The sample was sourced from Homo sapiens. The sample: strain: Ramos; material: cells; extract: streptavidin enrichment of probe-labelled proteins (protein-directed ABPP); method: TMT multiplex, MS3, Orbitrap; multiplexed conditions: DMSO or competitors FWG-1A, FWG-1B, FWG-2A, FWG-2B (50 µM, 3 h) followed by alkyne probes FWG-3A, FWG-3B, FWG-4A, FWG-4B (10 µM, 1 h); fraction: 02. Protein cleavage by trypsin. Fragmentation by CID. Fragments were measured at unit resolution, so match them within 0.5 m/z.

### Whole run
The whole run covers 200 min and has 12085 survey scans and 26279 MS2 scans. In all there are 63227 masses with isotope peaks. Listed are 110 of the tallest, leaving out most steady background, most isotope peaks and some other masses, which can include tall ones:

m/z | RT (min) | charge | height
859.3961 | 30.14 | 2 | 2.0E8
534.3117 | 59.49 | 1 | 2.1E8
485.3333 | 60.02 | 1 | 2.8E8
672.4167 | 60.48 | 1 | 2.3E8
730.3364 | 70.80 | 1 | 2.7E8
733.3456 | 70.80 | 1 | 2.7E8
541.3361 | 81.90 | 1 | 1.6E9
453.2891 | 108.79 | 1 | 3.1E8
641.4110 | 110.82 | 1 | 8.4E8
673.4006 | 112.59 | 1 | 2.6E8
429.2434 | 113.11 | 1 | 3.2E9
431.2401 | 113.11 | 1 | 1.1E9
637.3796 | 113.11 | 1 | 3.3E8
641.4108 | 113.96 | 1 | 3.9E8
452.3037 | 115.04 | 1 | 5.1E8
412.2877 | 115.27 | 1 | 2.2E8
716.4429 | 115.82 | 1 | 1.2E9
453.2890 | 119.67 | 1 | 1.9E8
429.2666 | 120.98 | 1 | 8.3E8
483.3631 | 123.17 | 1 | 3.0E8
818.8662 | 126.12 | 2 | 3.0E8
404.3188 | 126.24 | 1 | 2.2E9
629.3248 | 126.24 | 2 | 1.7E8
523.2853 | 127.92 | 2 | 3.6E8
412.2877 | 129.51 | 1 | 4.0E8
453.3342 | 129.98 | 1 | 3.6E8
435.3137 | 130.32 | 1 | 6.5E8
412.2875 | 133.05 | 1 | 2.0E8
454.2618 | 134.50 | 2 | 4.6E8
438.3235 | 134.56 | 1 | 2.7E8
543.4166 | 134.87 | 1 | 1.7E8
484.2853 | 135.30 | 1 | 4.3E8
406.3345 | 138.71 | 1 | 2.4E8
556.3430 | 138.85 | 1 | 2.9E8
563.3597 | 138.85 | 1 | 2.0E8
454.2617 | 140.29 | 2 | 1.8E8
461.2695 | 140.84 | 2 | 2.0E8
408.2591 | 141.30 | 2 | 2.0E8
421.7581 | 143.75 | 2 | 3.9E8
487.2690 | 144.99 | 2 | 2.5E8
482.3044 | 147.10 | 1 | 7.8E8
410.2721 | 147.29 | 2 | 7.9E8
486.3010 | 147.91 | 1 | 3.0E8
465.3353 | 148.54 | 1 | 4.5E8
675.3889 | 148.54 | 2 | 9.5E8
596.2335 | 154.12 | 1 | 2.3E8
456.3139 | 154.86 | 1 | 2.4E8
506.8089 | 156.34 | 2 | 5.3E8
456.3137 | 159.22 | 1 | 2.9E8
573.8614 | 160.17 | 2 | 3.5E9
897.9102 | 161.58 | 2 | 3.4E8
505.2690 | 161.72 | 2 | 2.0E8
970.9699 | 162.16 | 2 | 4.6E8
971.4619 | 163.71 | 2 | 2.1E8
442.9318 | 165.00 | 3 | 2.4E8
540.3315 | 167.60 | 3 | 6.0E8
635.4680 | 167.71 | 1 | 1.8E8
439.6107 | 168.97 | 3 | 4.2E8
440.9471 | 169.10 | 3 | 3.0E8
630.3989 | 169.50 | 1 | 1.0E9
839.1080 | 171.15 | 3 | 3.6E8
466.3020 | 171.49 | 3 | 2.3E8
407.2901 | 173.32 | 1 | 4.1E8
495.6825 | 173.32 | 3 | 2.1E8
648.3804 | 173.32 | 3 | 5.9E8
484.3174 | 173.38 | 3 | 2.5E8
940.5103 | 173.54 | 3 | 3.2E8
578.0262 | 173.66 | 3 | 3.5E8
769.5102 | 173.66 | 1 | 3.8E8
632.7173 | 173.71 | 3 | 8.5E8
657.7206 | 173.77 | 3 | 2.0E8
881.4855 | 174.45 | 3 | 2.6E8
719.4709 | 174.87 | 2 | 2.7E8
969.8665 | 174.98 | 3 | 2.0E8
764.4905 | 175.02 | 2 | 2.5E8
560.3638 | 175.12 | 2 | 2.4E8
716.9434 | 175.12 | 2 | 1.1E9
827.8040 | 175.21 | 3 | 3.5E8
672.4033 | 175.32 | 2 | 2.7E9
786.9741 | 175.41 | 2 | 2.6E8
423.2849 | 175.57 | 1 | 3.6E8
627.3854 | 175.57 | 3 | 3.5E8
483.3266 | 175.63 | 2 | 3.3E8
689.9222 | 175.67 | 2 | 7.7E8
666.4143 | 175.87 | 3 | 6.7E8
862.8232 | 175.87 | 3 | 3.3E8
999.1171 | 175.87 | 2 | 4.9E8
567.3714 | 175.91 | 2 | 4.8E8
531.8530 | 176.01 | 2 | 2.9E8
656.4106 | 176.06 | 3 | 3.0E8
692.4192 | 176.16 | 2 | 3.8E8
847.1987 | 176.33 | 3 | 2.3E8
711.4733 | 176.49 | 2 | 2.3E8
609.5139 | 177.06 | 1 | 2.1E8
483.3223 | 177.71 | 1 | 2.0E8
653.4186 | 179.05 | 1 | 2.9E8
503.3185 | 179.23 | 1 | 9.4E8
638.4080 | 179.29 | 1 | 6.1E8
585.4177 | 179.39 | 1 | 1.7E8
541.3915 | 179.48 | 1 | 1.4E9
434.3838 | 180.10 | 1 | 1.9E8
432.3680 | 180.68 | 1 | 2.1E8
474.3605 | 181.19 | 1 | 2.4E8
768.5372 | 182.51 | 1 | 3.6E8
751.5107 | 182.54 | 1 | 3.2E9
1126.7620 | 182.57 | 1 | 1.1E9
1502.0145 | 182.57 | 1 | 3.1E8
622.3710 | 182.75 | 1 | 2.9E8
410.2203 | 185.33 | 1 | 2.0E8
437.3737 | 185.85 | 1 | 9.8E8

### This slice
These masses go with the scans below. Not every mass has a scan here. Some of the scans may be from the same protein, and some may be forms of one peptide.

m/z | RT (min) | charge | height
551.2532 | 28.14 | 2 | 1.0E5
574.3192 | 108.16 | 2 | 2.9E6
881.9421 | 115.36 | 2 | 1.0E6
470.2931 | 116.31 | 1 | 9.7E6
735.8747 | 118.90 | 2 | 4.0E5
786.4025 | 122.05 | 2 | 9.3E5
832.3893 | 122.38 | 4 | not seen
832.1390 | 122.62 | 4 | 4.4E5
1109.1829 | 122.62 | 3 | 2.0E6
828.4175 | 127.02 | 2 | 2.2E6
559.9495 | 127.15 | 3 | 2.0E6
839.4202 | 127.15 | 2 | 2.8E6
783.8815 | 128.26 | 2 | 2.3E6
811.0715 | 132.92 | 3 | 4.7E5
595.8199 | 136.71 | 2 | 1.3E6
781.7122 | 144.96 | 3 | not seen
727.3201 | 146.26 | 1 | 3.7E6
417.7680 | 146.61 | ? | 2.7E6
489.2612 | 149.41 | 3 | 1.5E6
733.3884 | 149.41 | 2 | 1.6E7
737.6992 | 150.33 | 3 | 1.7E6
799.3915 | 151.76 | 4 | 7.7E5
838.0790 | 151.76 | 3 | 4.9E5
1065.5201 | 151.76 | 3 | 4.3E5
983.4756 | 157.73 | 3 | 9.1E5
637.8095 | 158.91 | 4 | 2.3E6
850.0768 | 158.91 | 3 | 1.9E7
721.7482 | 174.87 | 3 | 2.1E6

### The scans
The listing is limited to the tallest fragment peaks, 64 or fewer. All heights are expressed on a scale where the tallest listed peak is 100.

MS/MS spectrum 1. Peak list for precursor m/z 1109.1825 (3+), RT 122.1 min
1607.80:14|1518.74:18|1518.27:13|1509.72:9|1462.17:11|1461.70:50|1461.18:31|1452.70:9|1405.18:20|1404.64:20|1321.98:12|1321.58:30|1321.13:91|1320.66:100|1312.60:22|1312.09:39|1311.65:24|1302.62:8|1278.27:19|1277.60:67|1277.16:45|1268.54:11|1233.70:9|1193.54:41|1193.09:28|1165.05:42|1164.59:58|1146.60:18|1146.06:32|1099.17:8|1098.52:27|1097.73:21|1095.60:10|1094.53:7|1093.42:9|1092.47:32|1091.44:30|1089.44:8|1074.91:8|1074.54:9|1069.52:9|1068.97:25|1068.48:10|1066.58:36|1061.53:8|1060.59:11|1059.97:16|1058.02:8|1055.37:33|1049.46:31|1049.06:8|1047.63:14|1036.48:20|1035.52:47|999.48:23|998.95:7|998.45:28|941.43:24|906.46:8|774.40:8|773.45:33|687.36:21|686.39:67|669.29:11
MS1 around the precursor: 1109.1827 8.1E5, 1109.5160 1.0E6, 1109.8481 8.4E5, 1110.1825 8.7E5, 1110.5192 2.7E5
Best match: [+304.2071]-EQAEGSEPTSGTEGPEHSVNGPASPALNQGS (highly likely, 90%)
Source protein: Receptor-type tyrosine-protein phosphatase C (PTPRC, P08575)
Peak labels: 686.39: y7, 773.45: y8, 941.43: y10, 998.45: y11, 1097.73: y23++, 1146.06: y24++, 906.46: b6, 1035.52: b7, 1233.70: b9, 1607.80: b13, 1058.02: b18++, 1164.59: b20++, 1193.54: b21++, 1277.16: b23++, 1404.64: b26++, 1461.18: b27++, 1518.27: b28++, 1302.62: b10-H2O, 1049.06: b18-H2O++, 1098.52: b19-H2O++, 1311.65: b24-H2O++, 1320.66: b10 or b24++, 687.36: y7 isotope, 774.40: y8 isotope, 1036.48: b7 isotope

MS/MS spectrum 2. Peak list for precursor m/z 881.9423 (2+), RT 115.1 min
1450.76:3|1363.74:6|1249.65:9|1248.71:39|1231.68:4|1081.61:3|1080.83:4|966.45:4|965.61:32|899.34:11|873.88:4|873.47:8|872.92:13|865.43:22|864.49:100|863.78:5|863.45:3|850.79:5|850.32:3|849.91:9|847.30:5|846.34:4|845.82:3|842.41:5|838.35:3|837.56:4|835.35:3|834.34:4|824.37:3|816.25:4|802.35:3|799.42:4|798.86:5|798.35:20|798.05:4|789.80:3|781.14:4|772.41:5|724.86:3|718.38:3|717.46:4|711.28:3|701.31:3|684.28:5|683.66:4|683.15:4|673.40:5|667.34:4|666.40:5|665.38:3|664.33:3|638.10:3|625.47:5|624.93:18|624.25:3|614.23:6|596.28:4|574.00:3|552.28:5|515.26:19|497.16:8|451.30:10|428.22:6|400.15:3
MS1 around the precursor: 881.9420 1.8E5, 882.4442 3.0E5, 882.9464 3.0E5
Best match: SPQSDPADTPTNTK[+304.2071] (almost certain, 99%)
Source protein: Proliferation marker protein Ki-67 (MKI67, P46013)
Peak labels: 451.30: y1, 552.28: y2, 666.40: y3, 864.49: y5, 965.61: y6, 1248.71: y9, 624.93: y9++, 1363.74: y10, 1450.76: y11, 400.15: b4, 515.26: b5, 798.35: b8, 899.34: b9, 1231.68: y9-NH3, 497.16: b5-H2O, 872.92: p-H2O++, 865.43: y5 isotope, 966.45: y6 isotope, 1249.65: y9 isotope

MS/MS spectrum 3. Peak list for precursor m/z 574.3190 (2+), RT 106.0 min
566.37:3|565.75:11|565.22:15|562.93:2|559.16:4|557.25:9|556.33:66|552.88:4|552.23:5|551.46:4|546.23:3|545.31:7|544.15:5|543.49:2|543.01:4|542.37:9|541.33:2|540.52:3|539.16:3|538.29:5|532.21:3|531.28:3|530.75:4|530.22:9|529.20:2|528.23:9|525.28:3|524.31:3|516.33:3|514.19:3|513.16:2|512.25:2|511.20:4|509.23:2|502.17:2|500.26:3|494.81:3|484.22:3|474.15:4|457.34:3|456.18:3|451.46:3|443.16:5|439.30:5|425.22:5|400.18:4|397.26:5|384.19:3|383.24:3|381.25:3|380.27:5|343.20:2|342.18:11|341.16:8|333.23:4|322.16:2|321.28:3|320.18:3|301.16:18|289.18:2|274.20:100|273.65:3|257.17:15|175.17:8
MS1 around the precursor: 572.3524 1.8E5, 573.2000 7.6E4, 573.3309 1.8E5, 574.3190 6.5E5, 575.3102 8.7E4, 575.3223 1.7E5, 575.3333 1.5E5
Best match: no confident match

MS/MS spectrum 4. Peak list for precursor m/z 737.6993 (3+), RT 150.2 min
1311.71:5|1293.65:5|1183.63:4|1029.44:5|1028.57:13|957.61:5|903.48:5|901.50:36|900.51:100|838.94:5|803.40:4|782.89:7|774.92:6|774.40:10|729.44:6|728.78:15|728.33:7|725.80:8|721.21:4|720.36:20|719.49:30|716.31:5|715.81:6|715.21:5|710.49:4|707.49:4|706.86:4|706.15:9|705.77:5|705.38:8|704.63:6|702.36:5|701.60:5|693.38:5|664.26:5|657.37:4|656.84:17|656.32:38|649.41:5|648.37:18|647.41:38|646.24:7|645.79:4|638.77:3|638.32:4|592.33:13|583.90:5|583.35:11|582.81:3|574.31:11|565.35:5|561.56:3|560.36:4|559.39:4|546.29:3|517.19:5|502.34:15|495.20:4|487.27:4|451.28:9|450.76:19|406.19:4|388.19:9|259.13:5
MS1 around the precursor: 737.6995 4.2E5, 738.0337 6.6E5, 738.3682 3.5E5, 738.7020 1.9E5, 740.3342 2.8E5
Best match: EFEEESK[+304.2071]QPGVSEQQR (almost certain, 99%)
Source protein: Metastasis-associated protein MTA2 (MTA2, O94776)
Peak labels: 647.41: y5, 803.40: y7, 900.51: y8, 450.76: y8++, 1028.57: y9, 838.94: y12++, 903.48: y13++, 406.19: b3, 664.26: b5, 1183.63: b7, 592.33: b7++, 1311.71: b8, 656.32: b8++, 782.89: b11++, 728.33: y6-H2O, 259.13: b2-H2O, 388.19: b3-H2O, 646.24: b5-H2O, 583.35: b7-H2O++, 1293.65: b8-H2O, 648.37: y5 isotope, 901.50: y8 isotope, 1029.44: y9 isotope

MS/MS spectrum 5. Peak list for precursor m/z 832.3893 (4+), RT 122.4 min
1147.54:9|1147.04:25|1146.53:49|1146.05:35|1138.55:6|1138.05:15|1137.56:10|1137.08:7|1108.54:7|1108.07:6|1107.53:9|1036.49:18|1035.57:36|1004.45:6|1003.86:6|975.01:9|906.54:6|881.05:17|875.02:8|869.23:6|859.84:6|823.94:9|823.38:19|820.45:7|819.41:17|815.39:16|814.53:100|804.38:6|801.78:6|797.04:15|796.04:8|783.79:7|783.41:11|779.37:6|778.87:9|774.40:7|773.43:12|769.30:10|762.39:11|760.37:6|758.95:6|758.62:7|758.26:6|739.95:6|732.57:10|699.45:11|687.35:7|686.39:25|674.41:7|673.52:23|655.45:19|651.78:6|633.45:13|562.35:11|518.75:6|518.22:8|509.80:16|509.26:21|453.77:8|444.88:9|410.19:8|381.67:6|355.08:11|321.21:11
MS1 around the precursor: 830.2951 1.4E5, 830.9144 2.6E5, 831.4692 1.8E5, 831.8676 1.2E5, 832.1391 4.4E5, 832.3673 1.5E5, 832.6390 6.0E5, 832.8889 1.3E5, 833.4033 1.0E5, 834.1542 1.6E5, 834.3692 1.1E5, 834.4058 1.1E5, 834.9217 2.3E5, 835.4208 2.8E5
Best match: [+304.2071]-EQAEGSEPTSGTEGPEHSVNGPASPALNQGS with an M+1 precursor (highly likely, 85%); none of these (less likely, 15%)
Source protein: Receptor-type tyrosine-protein phosphatase C (PTPRC, P08575)
Peak labels: 518.22: y5, 686.39: y7, 773.43: y8, 975.01: y20++, 1146.53: y24++, 562.35: b2, 633.45: b3, 762.39: b4, 819.41: b5, 906.54: b6, 1035.57: b7, 1107.53: b19++, 1137.08: y24-H2O++, 687.35: y7 isotope, 774.40: y8 isotope, 820.45: b5 isotope, 1036.49: b7 isotope

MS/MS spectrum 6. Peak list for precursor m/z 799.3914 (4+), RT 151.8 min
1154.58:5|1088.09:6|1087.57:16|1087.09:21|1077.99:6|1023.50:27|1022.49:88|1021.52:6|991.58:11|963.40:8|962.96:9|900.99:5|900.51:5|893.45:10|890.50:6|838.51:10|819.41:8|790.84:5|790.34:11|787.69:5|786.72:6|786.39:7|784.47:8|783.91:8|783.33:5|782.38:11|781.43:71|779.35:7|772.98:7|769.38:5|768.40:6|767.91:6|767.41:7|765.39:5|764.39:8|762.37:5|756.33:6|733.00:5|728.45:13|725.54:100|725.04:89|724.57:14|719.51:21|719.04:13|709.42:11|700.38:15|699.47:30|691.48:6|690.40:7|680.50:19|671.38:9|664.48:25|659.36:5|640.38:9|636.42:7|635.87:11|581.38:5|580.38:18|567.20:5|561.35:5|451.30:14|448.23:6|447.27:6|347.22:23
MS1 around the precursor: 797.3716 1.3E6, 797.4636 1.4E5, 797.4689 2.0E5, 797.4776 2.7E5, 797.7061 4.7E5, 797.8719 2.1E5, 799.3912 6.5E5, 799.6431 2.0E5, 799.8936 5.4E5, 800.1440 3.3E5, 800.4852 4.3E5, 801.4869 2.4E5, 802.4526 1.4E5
Best match: [+304.2071]-SEENEEPM[+15.9949]ETDQNAK[+304.2071]EEEK[+304.2071] (almost certain, 99%)
Source protein: Heat shock 70 kDa protein 4 (HSPA4, P34932)
Peak labels: 451.30: y1, 580.38: y2, 709.42: y3, 838.51: y4, 635.87: y5++, 671.38: y6++, 728.45: y7++, 900.51: y10++, 1087.09: y13++, 725.04: y13+++, 764.39: b4, 893.45: b5, 1022.49: b6, 962.96: b14++, 581.38: y2 isotope, 1023.50: b6 isotope

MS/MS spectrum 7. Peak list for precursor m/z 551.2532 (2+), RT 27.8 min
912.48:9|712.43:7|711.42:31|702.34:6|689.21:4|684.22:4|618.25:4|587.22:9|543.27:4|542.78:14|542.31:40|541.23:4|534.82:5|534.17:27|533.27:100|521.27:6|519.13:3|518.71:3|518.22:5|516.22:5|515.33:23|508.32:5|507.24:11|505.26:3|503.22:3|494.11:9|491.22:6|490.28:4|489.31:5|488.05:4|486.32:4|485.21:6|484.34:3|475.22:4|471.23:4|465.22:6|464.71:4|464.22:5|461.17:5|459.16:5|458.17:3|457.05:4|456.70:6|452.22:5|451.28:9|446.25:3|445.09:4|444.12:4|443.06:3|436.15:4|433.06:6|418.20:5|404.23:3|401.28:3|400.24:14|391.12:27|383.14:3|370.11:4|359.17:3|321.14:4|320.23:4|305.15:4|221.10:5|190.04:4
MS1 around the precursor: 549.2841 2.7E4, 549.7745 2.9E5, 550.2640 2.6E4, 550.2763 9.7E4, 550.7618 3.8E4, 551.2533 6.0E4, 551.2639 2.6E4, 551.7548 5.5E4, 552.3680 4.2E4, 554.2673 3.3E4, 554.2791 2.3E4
Best match: [+42.0106]-M[+15.9949]NSPVDPGAR (almost certain, 98%)
Source protein: Rap guanine nucleotide exchange factor 6 (RAPGEF6, Q8TEU7)
Peak labels: 400.24: y4, 515.33: y5, 711.42: y7, 912.48: y9, 190.04: b1, 391.12: b3, 587.22: b5, 702.34: b6, 471.23: b4-NH3, 684.22: b6-H2O, 542.31: p-H2O++, 401.28: y4 isotope, 516.22: y5 isotope, 712.43: y7 isotope

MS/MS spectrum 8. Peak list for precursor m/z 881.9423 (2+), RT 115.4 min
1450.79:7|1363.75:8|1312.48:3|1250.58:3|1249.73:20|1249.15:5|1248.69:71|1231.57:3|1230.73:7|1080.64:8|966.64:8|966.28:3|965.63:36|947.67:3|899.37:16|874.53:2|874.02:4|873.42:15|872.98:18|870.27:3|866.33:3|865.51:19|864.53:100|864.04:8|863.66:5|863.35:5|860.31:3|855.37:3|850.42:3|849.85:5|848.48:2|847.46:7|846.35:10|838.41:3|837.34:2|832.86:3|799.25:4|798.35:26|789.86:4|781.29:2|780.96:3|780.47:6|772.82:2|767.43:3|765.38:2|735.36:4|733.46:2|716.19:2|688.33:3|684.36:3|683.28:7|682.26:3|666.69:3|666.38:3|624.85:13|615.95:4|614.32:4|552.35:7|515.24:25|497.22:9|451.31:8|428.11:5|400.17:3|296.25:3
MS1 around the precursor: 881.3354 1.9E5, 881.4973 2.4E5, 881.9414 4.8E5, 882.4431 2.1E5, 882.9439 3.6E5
Same precursor as scan 2 and at about the same time. Recurring here: scan 2's y1, y2, y5, y6, y9, y9++, y10 and y11.
Best match: SPQSDPADTPTNTK[+304.2071] (almost certain, 99%)
Source protein: Proliferation marker protein Ki-67 (MKI67, P46013)
Peak labels: 451.31: y1, 552.35: y2, 767.43: y4, 864.53: y5, 965.63: y6, 1080.64: y7, 1248.69: y9, 624.85: y9++, 1363.75: y10, 1450.79: y11, 838.41: y13++, 400.17: b4, 515.24: b5, 683.28: b7, 798.35: b8, 899.37: b9, 1312.48: b13, 1230.73: y9-H2O, 296.25: b3-NH3, 497.22: b5-H2O, 780.47: b8-H2O, 872.98: p-H2O++, 684.36: b7 isotope, 799.25: b8 isotope, 865.51: y5 isotope

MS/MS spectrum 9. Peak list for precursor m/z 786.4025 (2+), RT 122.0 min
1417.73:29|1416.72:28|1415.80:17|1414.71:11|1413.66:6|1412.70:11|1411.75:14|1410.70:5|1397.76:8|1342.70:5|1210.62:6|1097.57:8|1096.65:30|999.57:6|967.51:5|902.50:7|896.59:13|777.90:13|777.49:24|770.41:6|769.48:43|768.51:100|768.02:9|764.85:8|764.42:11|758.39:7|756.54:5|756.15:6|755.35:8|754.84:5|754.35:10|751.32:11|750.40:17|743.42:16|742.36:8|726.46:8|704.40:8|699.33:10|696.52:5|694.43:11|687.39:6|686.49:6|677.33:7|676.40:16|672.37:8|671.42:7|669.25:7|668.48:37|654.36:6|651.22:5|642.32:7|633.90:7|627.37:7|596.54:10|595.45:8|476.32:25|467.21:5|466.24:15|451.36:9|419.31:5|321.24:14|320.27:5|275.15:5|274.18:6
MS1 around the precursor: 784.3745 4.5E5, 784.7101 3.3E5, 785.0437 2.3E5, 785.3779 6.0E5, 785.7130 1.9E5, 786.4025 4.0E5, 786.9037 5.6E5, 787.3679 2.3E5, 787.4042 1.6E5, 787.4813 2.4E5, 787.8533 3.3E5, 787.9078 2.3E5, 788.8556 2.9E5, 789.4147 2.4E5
Best match: [+304.2071]-GGGPPPEAETAER (almost certain, 99%)
Source protein: Interferon regulatory factor 7 (IRF7, Q92985)
Peak labels: 676.40: y6, 902.50: y8, 999.57: y9, 1210.62: y12, 419.31: b2, 896.59: b7, 967.51: b8, 1397.76: b12, 476.32: y4 or b3, 1096.65: y10 or b9, 777.49: p-H2O++, 677.33: y6 isotope

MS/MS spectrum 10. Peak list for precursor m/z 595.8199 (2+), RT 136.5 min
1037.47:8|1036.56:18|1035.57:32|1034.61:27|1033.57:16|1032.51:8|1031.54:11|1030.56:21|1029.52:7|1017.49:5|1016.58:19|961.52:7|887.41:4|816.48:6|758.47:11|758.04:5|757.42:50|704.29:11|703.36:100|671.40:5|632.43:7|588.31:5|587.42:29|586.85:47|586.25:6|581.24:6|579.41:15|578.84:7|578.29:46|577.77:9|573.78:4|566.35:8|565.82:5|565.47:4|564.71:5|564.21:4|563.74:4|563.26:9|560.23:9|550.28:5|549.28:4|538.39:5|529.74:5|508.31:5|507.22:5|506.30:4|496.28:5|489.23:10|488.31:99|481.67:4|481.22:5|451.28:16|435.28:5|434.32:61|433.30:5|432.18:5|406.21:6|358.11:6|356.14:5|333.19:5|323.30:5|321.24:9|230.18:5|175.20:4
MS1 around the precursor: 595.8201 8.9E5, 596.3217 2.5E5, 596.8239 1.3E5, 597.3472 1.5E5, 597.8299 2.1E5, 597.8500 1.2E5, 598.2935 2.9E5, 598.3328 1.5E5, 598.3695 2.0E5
Best match: [+304.2071]-EPGDLAER (almost certain, 98%)
Source protein: AP-4 complex accessory subunit Tepsin (TEPSIN, Q96N21)
Peak labels: 175.20: y1, 488.31: y4, 757.42: y7, 434.32: b1, 703.36: b4, 816.48: b5, 887.41: b6, 1016.58: b7, 358.11: y3-NH3, 406.21: a1, 560.23: a3, 586.85: p-H2O++, 435.28: b1 isotope, 489.23: y4 isotope, 704.29: b4 isotope, 1017.49: b7 isotope

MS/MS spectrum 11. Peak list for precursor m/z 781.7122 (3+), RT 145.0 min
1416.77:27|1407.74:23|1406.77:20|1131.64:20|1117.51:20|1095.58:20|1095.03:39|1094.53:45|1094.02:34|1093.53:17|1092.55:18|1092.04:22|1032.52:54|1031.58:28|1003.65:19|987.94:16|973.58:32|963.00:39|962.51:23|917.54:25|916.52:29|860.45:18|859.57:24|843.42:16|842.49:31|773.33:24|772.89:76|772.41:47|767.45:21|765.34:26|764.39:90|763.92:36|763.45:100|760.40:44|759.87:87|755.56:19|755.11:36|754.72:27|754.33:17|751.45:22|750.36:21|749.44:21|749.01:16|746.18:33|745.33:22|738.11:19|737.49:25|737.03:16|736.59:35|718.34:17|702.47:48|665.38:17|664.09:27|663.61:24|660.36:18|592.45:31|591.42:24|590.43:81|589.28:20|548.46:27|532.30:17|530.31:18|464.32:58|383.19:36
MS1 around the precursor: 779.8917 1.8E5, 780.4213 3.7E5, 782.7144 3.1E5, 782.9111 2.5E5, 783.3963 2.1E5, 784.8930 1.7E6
Best match: [+304.2071]-DNPATGQQNADEGSERPPR (highly likely, 90%)
Source protein: Pleckstrin homology domain-containing family G member 1 (PLEKHG1, Q9ULL1)
Peak labels: 464.32: y8++, 962.51: y18++, 702.47: b4, 1416.77: b11, 987.94: b16++, 842.49: b6-H2O, 843.42: b6-H2O isotope

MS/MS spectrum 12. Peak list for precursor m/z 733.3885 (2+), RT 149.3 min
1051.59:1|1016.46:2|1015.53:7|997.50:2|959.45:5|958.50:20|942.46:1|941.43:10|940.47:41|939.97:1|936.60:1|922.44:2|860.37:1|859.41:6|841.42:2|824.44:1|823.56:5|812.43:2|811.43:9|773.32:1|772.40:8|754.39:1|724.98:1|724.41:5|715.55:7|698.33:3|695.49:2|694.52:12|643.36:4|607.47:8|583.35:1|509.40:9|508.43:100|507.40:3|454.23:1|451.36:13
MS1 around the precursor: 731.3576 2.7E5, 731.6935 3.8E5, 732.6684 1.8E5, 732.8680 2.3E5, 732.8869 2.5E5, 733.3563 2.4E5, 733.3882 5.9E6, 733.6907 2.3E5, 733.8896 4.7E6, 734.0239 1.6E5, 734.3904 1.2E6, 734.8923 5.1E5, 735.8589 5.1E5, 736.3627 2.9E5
Best match: DAVEDLESVGK[+304.2071] (almost certain, 99%)
Source protein: Dermcidin (DCD, P81605), a common contaminant
Peak labels: 451.36: y1, 508.43: y2, 607.47: y3, 694.52: y4, 823.56: y5, 643.36: b6, 772.40: b7, 859.41: b8, 958.50: b9, 1015.53: b10, 754.39: b7-H2O, 841.42: b8-H2O, 940.47: b9-H2O, 997.50: b10-H2O, 724.41: p-H2O++, 509.40: y2 isotope, 695.49: y4 isotope, 773.32: b7 isotope, 824.44: y5 isotope, 860.37: b8 isotope, 941.43: b9-H2O isotope, 959.45: b9 isotope, 1016.46: b10 isotope

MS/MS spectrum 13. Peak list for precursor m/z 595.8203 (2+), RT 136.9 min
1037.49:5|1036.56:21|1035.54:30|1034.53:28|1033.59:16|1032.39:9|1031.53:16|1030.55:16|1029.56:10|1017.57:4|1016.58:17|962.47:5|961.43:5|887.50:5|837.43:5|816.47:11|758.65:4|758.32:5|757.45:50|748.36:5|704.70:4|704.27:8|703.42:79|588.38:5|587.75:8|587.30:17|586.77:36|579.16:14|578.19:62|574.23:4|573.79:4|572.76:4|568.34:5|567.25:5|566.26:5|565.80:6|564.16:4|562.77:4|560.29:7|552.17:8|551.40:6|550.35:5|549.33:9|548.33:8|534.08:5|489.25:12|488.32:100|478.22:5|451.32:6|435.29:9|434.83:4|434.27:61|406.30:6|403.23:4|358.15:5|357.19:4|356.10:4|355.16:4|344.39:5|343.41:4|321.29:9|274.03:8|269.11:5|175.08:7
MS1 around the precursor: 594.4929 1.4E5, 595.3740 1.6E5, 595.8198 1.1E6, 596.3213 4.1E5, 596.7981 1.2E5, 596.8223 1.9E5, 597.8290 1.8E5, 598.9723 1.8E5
Same precursor as scan 10 and at about the same time. The peaks in common include that scan's b1, b4, b5, b6, b7, y1, y4 and y7.
Best match: [+304.2071]-EPGDLAER (highly likely, 95%)
Source protein: AP-4 complex accessory subunit Tepsin (TEPSIN, Q96N21)
Peak labels: 175.08: y1, 488.32: y4, 757.45: y7, 434.27: b1, 588.38: b3, 703.42: b4, 816.47: b5, 887.50: b6, 1016.58: b7, 358.15: y3-NH3, 406.30: a1, 560.29: a3, 586.77: p-H2O++, 489.25: y4 isotope, 704.27: b4 isotope, 758.32: y7 isotope, 1017.57: b7 isotope

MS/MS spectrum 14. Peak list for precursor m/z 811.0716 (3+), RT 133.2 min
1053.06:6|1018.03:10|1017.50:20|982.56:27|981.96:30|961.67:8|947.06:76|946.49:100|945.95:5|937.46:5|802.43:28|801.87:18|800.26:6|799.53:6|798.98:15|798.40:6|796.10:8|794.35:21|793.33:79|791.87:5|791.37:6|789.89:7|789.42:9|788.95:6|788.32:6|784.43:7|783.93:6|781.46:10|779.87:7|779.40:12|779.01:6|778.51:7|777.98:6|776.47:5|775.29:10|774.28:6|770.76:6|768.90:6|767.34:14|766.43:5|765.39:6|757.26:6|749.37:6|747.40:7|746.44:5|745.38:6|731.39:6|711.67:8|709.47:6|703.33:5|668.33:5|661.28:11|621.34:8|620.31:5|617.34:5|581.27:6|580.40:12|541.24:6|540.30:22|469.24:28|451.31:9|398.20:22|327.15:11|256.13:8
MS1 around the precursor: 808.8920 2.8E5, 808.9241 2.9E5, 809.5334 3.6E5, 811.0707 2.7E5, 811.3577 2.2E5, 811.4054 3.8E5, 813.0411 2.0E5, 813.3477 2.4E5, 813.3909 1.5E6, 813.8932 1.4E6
Best match: [+42.0106]-AAAAAAAPSGGGGGGEEERLEEK[+304.2071] (almost certain, 99%)
Source protein: Isoform B of Methyl-CpG-binding protein 2 (MECP2, P51608-2)
Peak labels: 451.31: y1, 580.40: y2, 709.47: y3, 768.90: y11++, 946.49: y16++, 981.96: y17++, 1017.50: y18++, 1053.06: y19++, 256.13: b3, 327.15: b4, 398.20: b5, 469.24: b6, 540.30: b7, 781.46: b10, 541.24: b7 isotope, 581.27: y2 isotope

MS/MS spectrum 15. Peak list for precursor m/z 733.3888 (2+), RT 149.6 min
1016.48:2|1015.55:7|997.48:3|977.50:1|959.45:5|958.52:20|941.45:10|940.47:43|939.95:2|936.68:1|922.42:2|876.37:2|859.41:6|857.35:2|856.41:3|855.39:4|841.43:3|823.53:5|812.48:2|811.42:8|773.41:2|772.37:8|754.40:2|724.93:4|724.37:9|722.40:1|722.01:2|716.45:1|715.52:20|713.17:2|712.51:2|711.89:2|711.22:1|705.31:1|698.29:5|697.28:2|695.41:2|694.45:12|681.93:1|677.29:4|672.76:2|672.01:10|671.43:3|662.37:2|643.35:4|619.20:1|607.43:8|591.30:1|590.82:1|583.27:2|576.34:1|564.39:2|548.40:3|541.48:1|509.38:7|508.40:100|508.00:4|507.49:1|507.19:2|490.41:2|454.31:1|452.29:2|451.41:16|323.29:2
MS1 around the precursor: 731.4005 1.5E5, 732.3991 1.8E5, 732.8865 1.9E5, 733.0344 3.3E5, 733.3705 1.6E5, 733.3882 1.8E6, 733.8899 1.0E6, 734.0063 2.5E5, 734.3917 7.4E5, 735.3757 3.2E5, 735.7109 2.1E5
The same precursor as scan 12 and at about the same time. Shared peaks include that scan's b8, b9, b10, y1, y2, y3, y4 and y5.
Best match: DAVEDLESVGK[+304.2071] (almost certain, 99%)
Source protein: Dermcidin (DCD, P81605), a common contaminant
Peak labels: 451.41: y1, 508.40: y2, 607.43: y3, 694.45: y4, 823.53: y5, 643.35: b6, 772.37: b7, 859.41: b8, 958.52: b9, 1015.55: b10, 490.41: y2-H2O, 841.43: b8-H2O, 940.47: b9-H2O, 997.48: b10-H2O, 724.37: p-H2O++, 452.29: y1 isotope, 509.38: y2 isotope, 695.41: y4 isotope, 773.41: b7 isotope, 941.45: b9-H2O isotope, 959.45: b9 isotope, 1016.48: b10 isotope

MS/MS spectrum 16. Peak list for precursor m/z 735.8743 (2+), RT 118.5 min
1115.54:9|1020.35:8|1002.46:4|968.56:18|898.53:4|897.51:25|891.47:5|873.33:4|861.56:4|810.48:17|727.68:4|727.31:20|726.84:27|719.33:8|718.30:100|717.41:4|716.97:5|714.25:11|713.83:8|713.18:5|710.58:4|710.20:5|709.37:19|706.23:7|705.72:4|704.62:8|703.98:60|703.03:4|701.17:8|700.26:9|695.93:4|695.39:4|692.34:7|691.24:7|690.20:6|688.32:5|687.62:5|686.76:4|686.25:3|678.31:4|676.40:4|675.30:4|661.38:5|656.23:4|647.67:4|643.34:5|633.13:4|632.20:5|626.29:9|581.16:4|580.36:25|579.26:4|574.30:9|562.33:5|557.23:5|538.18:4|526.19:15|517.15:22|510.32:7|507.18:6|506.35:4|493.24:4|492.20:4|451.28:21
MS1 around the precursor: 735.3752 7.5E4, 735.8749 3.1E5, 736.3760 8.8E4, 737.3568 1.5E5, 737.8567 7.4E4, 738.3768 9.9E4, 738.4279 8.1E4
Best match: VGQAM[+15.9949]ASTEEK[+304.2071] (almost certain, 99%)
Source protein: Dolichyl-diphosphooligosaccharide--protein glycosyltransferase subunit STT3A (STT3A, P46977)
Peak labels: 451.28: y1, 580.36: y2, 709.37: y3, 810.48: y4, 897.51: y5, 968.56: y6, 1115.54: y7, 574.30: b6, 661.38: b7, 891.47: b9, 1020.35: b10, 562.33: y2-H2O, 692.34: y3-NH3, 557.23: b6-NH3, 643.34: b7-H2O, 873.33: b9-H2O, 1002.46: b10-H2O, 726.84: p-H2O++, 710.20: y3 isotope, 898.53: y5 isotope

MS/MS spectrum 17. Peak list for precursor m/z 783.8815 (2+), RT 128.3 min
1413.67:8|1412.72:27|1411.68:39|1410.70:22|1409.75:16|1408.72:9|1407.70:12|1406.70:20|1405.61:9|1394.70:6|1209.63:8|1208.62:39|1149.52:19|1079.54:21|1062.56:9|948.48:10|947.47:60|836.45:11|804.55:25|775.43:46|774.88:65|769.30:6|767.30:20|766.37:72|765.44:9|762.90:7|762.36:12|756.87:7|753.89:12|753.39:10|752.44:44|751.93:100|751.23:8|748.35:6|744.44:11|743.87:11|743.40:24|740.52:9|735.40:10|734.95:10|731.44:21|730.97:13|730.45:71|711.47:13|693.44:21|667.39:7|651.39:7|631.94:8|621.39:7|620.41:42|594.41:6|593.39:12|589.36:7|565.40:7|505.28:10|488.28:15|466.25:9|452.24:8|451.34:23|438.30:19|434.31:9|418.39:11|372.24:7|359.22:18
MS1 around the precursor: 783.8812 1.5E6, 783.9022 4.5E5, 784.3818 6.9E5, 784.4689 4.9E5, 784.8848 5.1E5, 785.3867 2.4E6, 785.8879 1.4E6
Best match: [+304.2071]-LSDSENEEPSR (almost certain, 99%)
Source protein: E3 ubiquitin-protein ligase RNF169 (RNF169, Q8NCN4)
Peak labels: 359.22: y3, 488.28: y4, 947.47: y8, 1149.52: y10, 418.39: b1, 505.28: b2, 620.41: b3, 836.45: b5, 1079.54: b7, 1208.62: b8, 1062.56: y9 or b7-NH3, 774.88: p-H2O++, 621.39: b3 isotope, 948.48: y8 isotope, 1209.63: b8 isotope

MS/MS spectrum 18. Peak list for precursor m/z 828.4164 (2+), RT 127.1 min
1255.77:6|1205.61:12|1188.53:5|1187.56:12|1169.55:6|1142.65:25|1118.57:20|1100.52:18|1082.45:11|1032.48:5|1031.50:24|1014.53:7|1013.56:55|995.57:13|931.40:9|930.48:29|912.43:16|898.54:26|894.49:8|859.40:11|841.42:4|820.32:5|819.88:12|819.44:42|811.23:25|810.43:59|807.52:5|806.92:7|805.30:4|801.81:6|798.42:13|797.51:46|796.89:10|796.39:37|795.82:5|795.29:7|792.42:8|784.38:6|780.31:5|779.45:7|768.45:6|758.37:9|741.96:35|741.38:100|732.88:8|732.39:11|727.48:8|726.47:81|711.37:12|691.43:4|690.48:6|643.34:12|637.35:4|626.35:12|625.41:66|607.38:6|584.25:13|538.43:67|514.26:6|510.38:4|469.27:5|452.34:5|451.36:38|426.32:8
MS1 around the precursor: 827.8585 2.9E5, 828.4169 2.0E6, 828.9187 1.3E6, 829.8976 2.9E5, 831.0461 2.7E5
Best match: SSPELEDTATSSK[+304.2071] (almost certain, 99%)
Source protein: Proliferation marker protein Ki-67 (MKI67, P46013)
Peak labels: 451.36: y1, 538.43: y2, 625.41: y3, 726.47: y4, 797.51: y5, 898.54: y6, 1013.56: y7, 1142.65: y8, 1255.77: y9, 741.38: y11++, 514.26: b5, 643.34: b6, 758.37: b7, 859.40: b8, 930.48: b9, 1031.50: b10, 1118.57: b11, 1205.61: b12, 607.38: y3-H2O, 779.45: y5-H2O, 995.57: y7-H2O, 841.42: b8-H2O, 912.43: b9-H2O, 1100.52: b11-H2O, 1187.56: b12-H2O, 819.44: p-H2O++, 452.34: y1 isotope, 626.35: y3 isotope, 727.48: y4 isotope, 780.31: y5-H2O isotope, 798.42: y5 isotope, 931.40: b9 isotope, 1014.53: y7 isotope, 1032.48: b10 isotope, 1188.53: b12-H2O isotope

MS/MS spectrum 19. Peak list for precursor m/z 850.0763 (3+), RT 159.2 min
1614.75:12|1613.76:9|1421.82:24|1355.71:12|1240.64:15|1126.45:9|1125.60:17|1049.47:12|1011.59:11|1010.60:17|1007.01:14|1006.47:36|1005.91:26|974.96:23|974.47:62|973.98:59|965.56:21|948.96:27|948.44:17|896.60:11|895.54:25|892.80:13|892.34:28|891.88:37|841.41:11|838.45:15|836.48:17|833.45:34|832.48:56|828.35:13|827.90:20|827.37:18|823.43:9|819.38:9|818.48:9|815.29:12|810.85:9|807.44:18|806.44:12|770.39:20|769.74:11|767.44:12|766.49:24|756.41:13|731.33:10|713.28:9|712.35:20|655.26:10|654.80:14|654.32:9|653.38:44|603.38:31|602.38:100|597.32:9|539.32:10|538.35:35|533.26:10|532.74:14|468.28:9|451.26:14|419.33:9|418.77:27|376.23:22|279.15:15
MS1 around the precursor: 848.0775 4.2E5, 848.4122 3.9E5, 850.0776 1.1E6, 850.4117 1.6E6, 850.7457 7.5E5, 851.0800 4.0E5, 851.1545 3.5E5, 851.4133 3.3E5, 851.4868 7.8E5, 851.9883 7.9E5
Best match: [+304.2071]-APEPHVEEDDDDELDSK[+304.2071] (almost certain, 99%)
Source protein: Rho GDP-dissociation inhibitor 2 (ARHGDIB, P52566)
Peak labels: 451.26: y1, 538.35: y2, 653.38: y3, 766.49: y4, 895.54: y5, 1010.60: y6, 1125.60: y7, 1240.64: y8, 1355.71: y9, 1613.76: y11, 807.44: y11++, 973.98: y14++, 376.23: b1, 602.38: b3, 836.48: b5, 418.77: b5++, 468.28: b6++, 532.74: b7++, 597.32: b8++, 654.80: b9++, 712.35: b10++, 769.74: b11++, 827.37: b12++, 891.88: b13++, 948.44: b14++, 1005.91: b15++, 1049.47: b16++, 818.48: b5-H2O or b12-H2O++, 539.32: y2 isotope, 603.38: b3 isotope, 654.32: y3 isotope, 767.44: y4 isotope, 896.60: y5 isotope, 1011.59: y6 isotope, 1126.45: y7 isotope

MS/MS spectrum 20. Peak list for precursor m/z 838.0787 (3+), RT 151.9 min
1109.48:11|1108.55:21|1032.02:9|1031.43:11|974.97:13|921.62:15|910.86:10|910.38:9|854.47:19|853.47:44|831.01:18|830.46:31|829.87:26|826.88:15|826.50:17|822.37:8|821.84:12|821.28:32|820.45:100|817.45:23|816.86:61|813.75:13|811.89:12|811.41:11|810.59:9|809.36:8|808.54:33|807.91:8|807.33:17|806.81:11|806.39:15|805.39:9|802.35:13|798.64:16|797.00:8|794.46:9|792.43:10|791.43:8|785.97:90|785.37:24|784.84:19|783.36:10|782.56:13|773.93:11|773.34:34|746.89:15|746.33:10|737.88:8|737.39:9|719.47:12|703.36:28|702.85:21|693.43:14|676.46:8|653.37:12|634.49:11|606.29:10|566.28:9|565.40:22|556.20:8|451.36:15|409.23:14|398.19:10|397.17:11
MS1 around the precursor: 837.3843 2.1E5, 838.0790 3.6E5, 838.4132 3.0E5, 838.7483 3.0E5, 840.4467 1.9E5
Best match: SGGSGHAVAEPASPEQELDQNK[+304.2071] (highly likely, 90%)
Source protein: Proliferation marker protein Ki-67 (MKI67, P46013)
Peak labels: 451.36: y1, 565.40: y2, 693.43: y3, 808.54: y4, 921.62: y5, 830.46: y12++, 653.37: b8, 853.47: b10, 1108.55: b13, 910.38: b19++, 1031.43: b21++, 676.46: y3-NH3, 791.43: y4-NH3, 566.28: y2 isotope, 809.36: y4 isotope, 854.47: b10 isotope, 1109.48: b13 isotope

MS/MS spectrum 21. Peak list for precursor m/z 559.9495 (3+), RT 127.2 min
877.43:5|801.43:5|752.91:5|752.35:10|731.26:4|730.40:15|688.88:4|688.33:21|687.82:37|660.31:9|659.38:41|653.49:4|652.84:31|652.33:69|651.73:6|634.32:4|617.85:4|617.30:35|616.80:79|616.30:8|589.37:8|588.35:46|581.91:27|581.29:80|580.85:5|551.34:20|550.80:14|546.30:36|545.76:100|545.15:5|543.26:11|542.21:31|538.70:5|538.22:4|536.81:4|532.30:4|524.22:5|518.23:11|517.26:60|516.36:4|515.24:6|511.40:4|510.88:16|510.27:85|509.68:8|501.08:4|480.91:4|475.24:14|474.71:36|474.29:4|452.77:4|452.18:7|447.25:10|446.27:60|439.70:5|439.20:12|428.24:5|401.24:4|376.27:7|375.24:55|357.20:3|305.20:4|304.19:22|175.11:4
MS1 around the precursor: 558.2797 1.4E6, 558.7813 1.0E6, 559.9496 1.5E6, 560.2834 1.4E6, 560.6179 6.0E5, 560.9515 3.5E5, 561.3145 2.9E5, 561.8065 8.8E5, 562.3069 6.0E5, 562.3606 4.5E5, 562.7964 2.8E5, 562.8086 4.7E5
Best match: [+304.2071]-EEAGGEAAAAAAAER (almost certain, 99%)
Source protein: AT-rich interactive domain-containing protein 1A (ARID1A, O14497)
Peak labels: 175.11: y1, 304.19: y2, 375.24: y3, 446.27: y4, 517.26: y5, 588.35: y6, 659.38: y7, 801.43: y9, 401.24: y9++, 634.32: b3, 877.43: b6, 439.20: b6++, 474.71: b7++, 510.27: b8++, 545.76: b9++, 581.29: b10++, 616.80: b11++, 652.33: b12++, 687.82: b13++, 752.35: b14++, 428.24: y4-H2O, 536.81: b9-H2O++, 730.40: y8 or b5-H2O, 376.27: y3 isotope, 447.25: y4 isotope, 518.23: y5 isotope, 589.37: y6 isotope, 660.31: y7 isotope

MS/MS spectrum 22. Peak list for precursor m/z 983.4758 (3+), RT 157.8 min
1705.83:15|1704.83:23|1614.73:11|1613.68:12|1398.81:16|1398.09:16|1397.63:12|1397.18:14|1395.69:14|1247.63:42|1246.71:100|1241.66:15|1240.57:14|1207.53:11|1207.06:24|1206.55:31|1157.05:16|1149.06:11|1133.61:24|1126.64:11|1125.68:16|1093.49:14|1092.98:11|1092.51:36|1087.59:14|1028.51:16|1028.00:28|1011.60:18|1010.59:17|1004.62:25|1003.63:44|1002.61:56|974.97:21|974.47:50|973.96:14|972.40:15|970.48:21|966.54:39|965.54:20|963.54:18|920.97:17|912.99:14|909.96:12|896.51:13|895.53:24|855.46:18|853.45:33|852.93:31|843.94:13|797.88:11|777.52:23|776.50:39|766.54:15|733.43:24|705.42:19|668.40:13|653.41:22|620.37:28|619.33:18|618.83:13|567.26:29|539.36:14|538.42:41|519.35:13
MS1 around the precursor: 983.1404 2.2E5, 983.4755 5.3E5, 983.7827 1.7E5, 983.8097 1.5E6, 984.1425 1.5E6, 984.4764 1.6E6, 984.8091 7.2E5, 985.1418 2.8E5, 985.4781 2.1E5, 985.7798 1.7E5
Compared with scan 19, this peptide measures about 400.20 Da heavier. The peaks in common include scan 19's y2, y3, y4, y5, y6, y7, y11 and y14++. Shifted by that mass, divided by the ion's charge: that scan's b1 to 776.50 (b4 here), b3 to 1002.61 (b6 here), b5++ to 618.83 (b8++ here), b6++ to 668.40 (b9++ here).
Best match: [+42.0106]-TEK[+304.2071]APEPHVEEDDDDELDSK[+304.2071] (almost certain, 99%)
Source protein: Rho GDP-dissociation inhibitor 2 (ARHGDIB, P52566)
Peak labels: 538.42: y2, 653.41: y3, 766.54: y4, 895.53: y5, 1010.59: y6, 1125.68: y7, 1613.68: y11, 973.96: y14++, 705.42: b3, 776.50: b4, 1002.61: b6, 618.83: b8++, 668.40: b9++, 1240.57: y8 or b19-H2O++, 539.36: y2 isotope, 777.52: b4 isotope, 896.51: y5 isotope, 1003.63: b6 isotope, 1126.64: y7 isotope, 1614.73: y11 isotope

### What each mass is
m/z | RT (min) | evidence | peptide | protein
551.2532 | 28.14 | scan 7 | [+42.0106]-M[+15.9949]NSPVDPGAR | RAPGEF6
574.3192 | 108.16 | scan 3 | unknown | -
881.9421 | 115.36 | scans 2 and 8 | SPQSDPADTPTNTK[+304.2071] | MKI67
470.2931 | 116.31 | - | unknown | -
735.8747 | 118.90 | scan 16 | VGQAM[+15.9949]ASTEEK[+304.2071] | STT3A
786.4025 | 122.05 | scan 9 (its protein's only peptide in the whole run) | [+304.2071]-GGGPPPEAETAER | IRF7 (rests on one peptide)
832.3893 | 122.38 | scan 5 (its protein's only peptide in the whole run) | [+304.2071]-EQAEGSEPTSGTEGPEHSVNGPASPALNQGS with an M+1 precursor | PTPRC (rests on one peptide)
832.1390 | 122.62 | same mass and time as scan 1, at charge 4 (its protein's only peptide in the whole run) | [+304.2071]-EQAEGSEPTSGTEGPEHSVNGPASPALNQGS | PTPRC (rests on one peptide)
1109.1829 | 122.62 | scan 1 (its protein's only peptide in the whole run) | [+304.2071]-EQAEGSEPTSGTEGPEHSVNGPASPALNQGS | PTPRC (rests on one peptide)
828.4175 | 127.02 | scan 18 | SSPELEDTATSSK[+304.2071] | MKI67
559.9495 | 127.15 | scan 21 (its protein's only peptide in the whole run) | [+304.2071]-EEAGGEAAAAAAAER | ARID1A (rests on one peptide)
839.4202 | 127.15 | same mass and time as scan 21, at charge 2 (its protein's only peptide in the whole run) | [+304.2071]-EEAGGEAAAAAAAER | ARID1A (rests on one peptide)
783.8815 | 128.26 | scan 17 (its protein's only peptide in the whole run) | [+304.2071]-LSDSENEEPSR | RNF169 (rests on one peptide)
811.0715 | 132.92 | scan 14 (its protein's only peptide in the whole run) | [+42.0106]-AAAAAAAPSGGGGGGEEERLEEK[+304.2071] | MECP2 (rests on one peptide)
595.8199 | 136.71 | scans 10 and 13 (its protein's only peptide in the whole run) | [+304.2071]-EPGDLAER | TEPSIN (rests on one peptide)
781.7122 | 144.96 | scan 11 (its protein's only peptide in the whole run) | [+304.2071]-DNPATGQQNADEGSERPPR | PLEKHG1 (rests on one peptide)
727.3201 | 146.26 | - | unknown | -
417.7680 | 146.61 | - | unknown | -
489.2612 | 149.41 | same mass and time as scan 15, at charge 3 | DAVEDLESVGK[+304.2071] | DCD, a contaminant
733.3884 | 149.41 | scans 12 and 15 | DAVEDLESVGK[+304.2071] | DCD, a contaminant
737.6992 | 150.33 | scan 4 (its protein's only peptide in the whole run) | EFEEESK[+304.2071]QPGVSEQQR | MTA2 (rests on one peptide)
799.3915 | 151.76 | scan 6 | [+304.2071]-SEENEEPM[+15.9949]ETDQNAK[+304.2071]EEEK[+304.2071] | HSPA4
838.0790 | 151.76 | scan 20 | SGGSGHAVAEPASPEQELDQNK[+304.2071] | MKI67
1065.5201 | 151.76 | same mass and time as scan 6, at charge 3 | [+304.2071]-SEENEEPM[+15.9949]ETDQNAK[+304.2071]EEEK[+304.2071] | HSPA4
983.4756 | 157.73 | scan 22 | [+42.0106]-TEK[+304.2071]APEPHVEEDDDDELDSK[+304.2071] | ARHGDIB
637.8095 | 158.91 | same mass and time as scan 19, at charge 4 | [+304.2071]-APEPHVEEDDDDELDSK[+304.2071] | ARHGDIB
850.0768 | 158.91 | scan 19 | [+304.2071]-APEPHVEEDDDDELDSK[+304.2071] | ARHGDIB
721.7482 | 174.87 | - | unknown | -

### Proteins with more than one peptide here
- Scans 2, 8, 18 and 20: 3 peptides of Proliferation marker protein Ki-67 (MKI67, P46013). These scans cover residues 296-317, 1861-1874 and 2827-2839 of its 3256 residues.
- Scans 19 and 22: 2 peptides of Rho GDP-dissociation inhibitor 2 (ARHGDIB, P52566). These scans cover residues 2-21 of its 201 residues.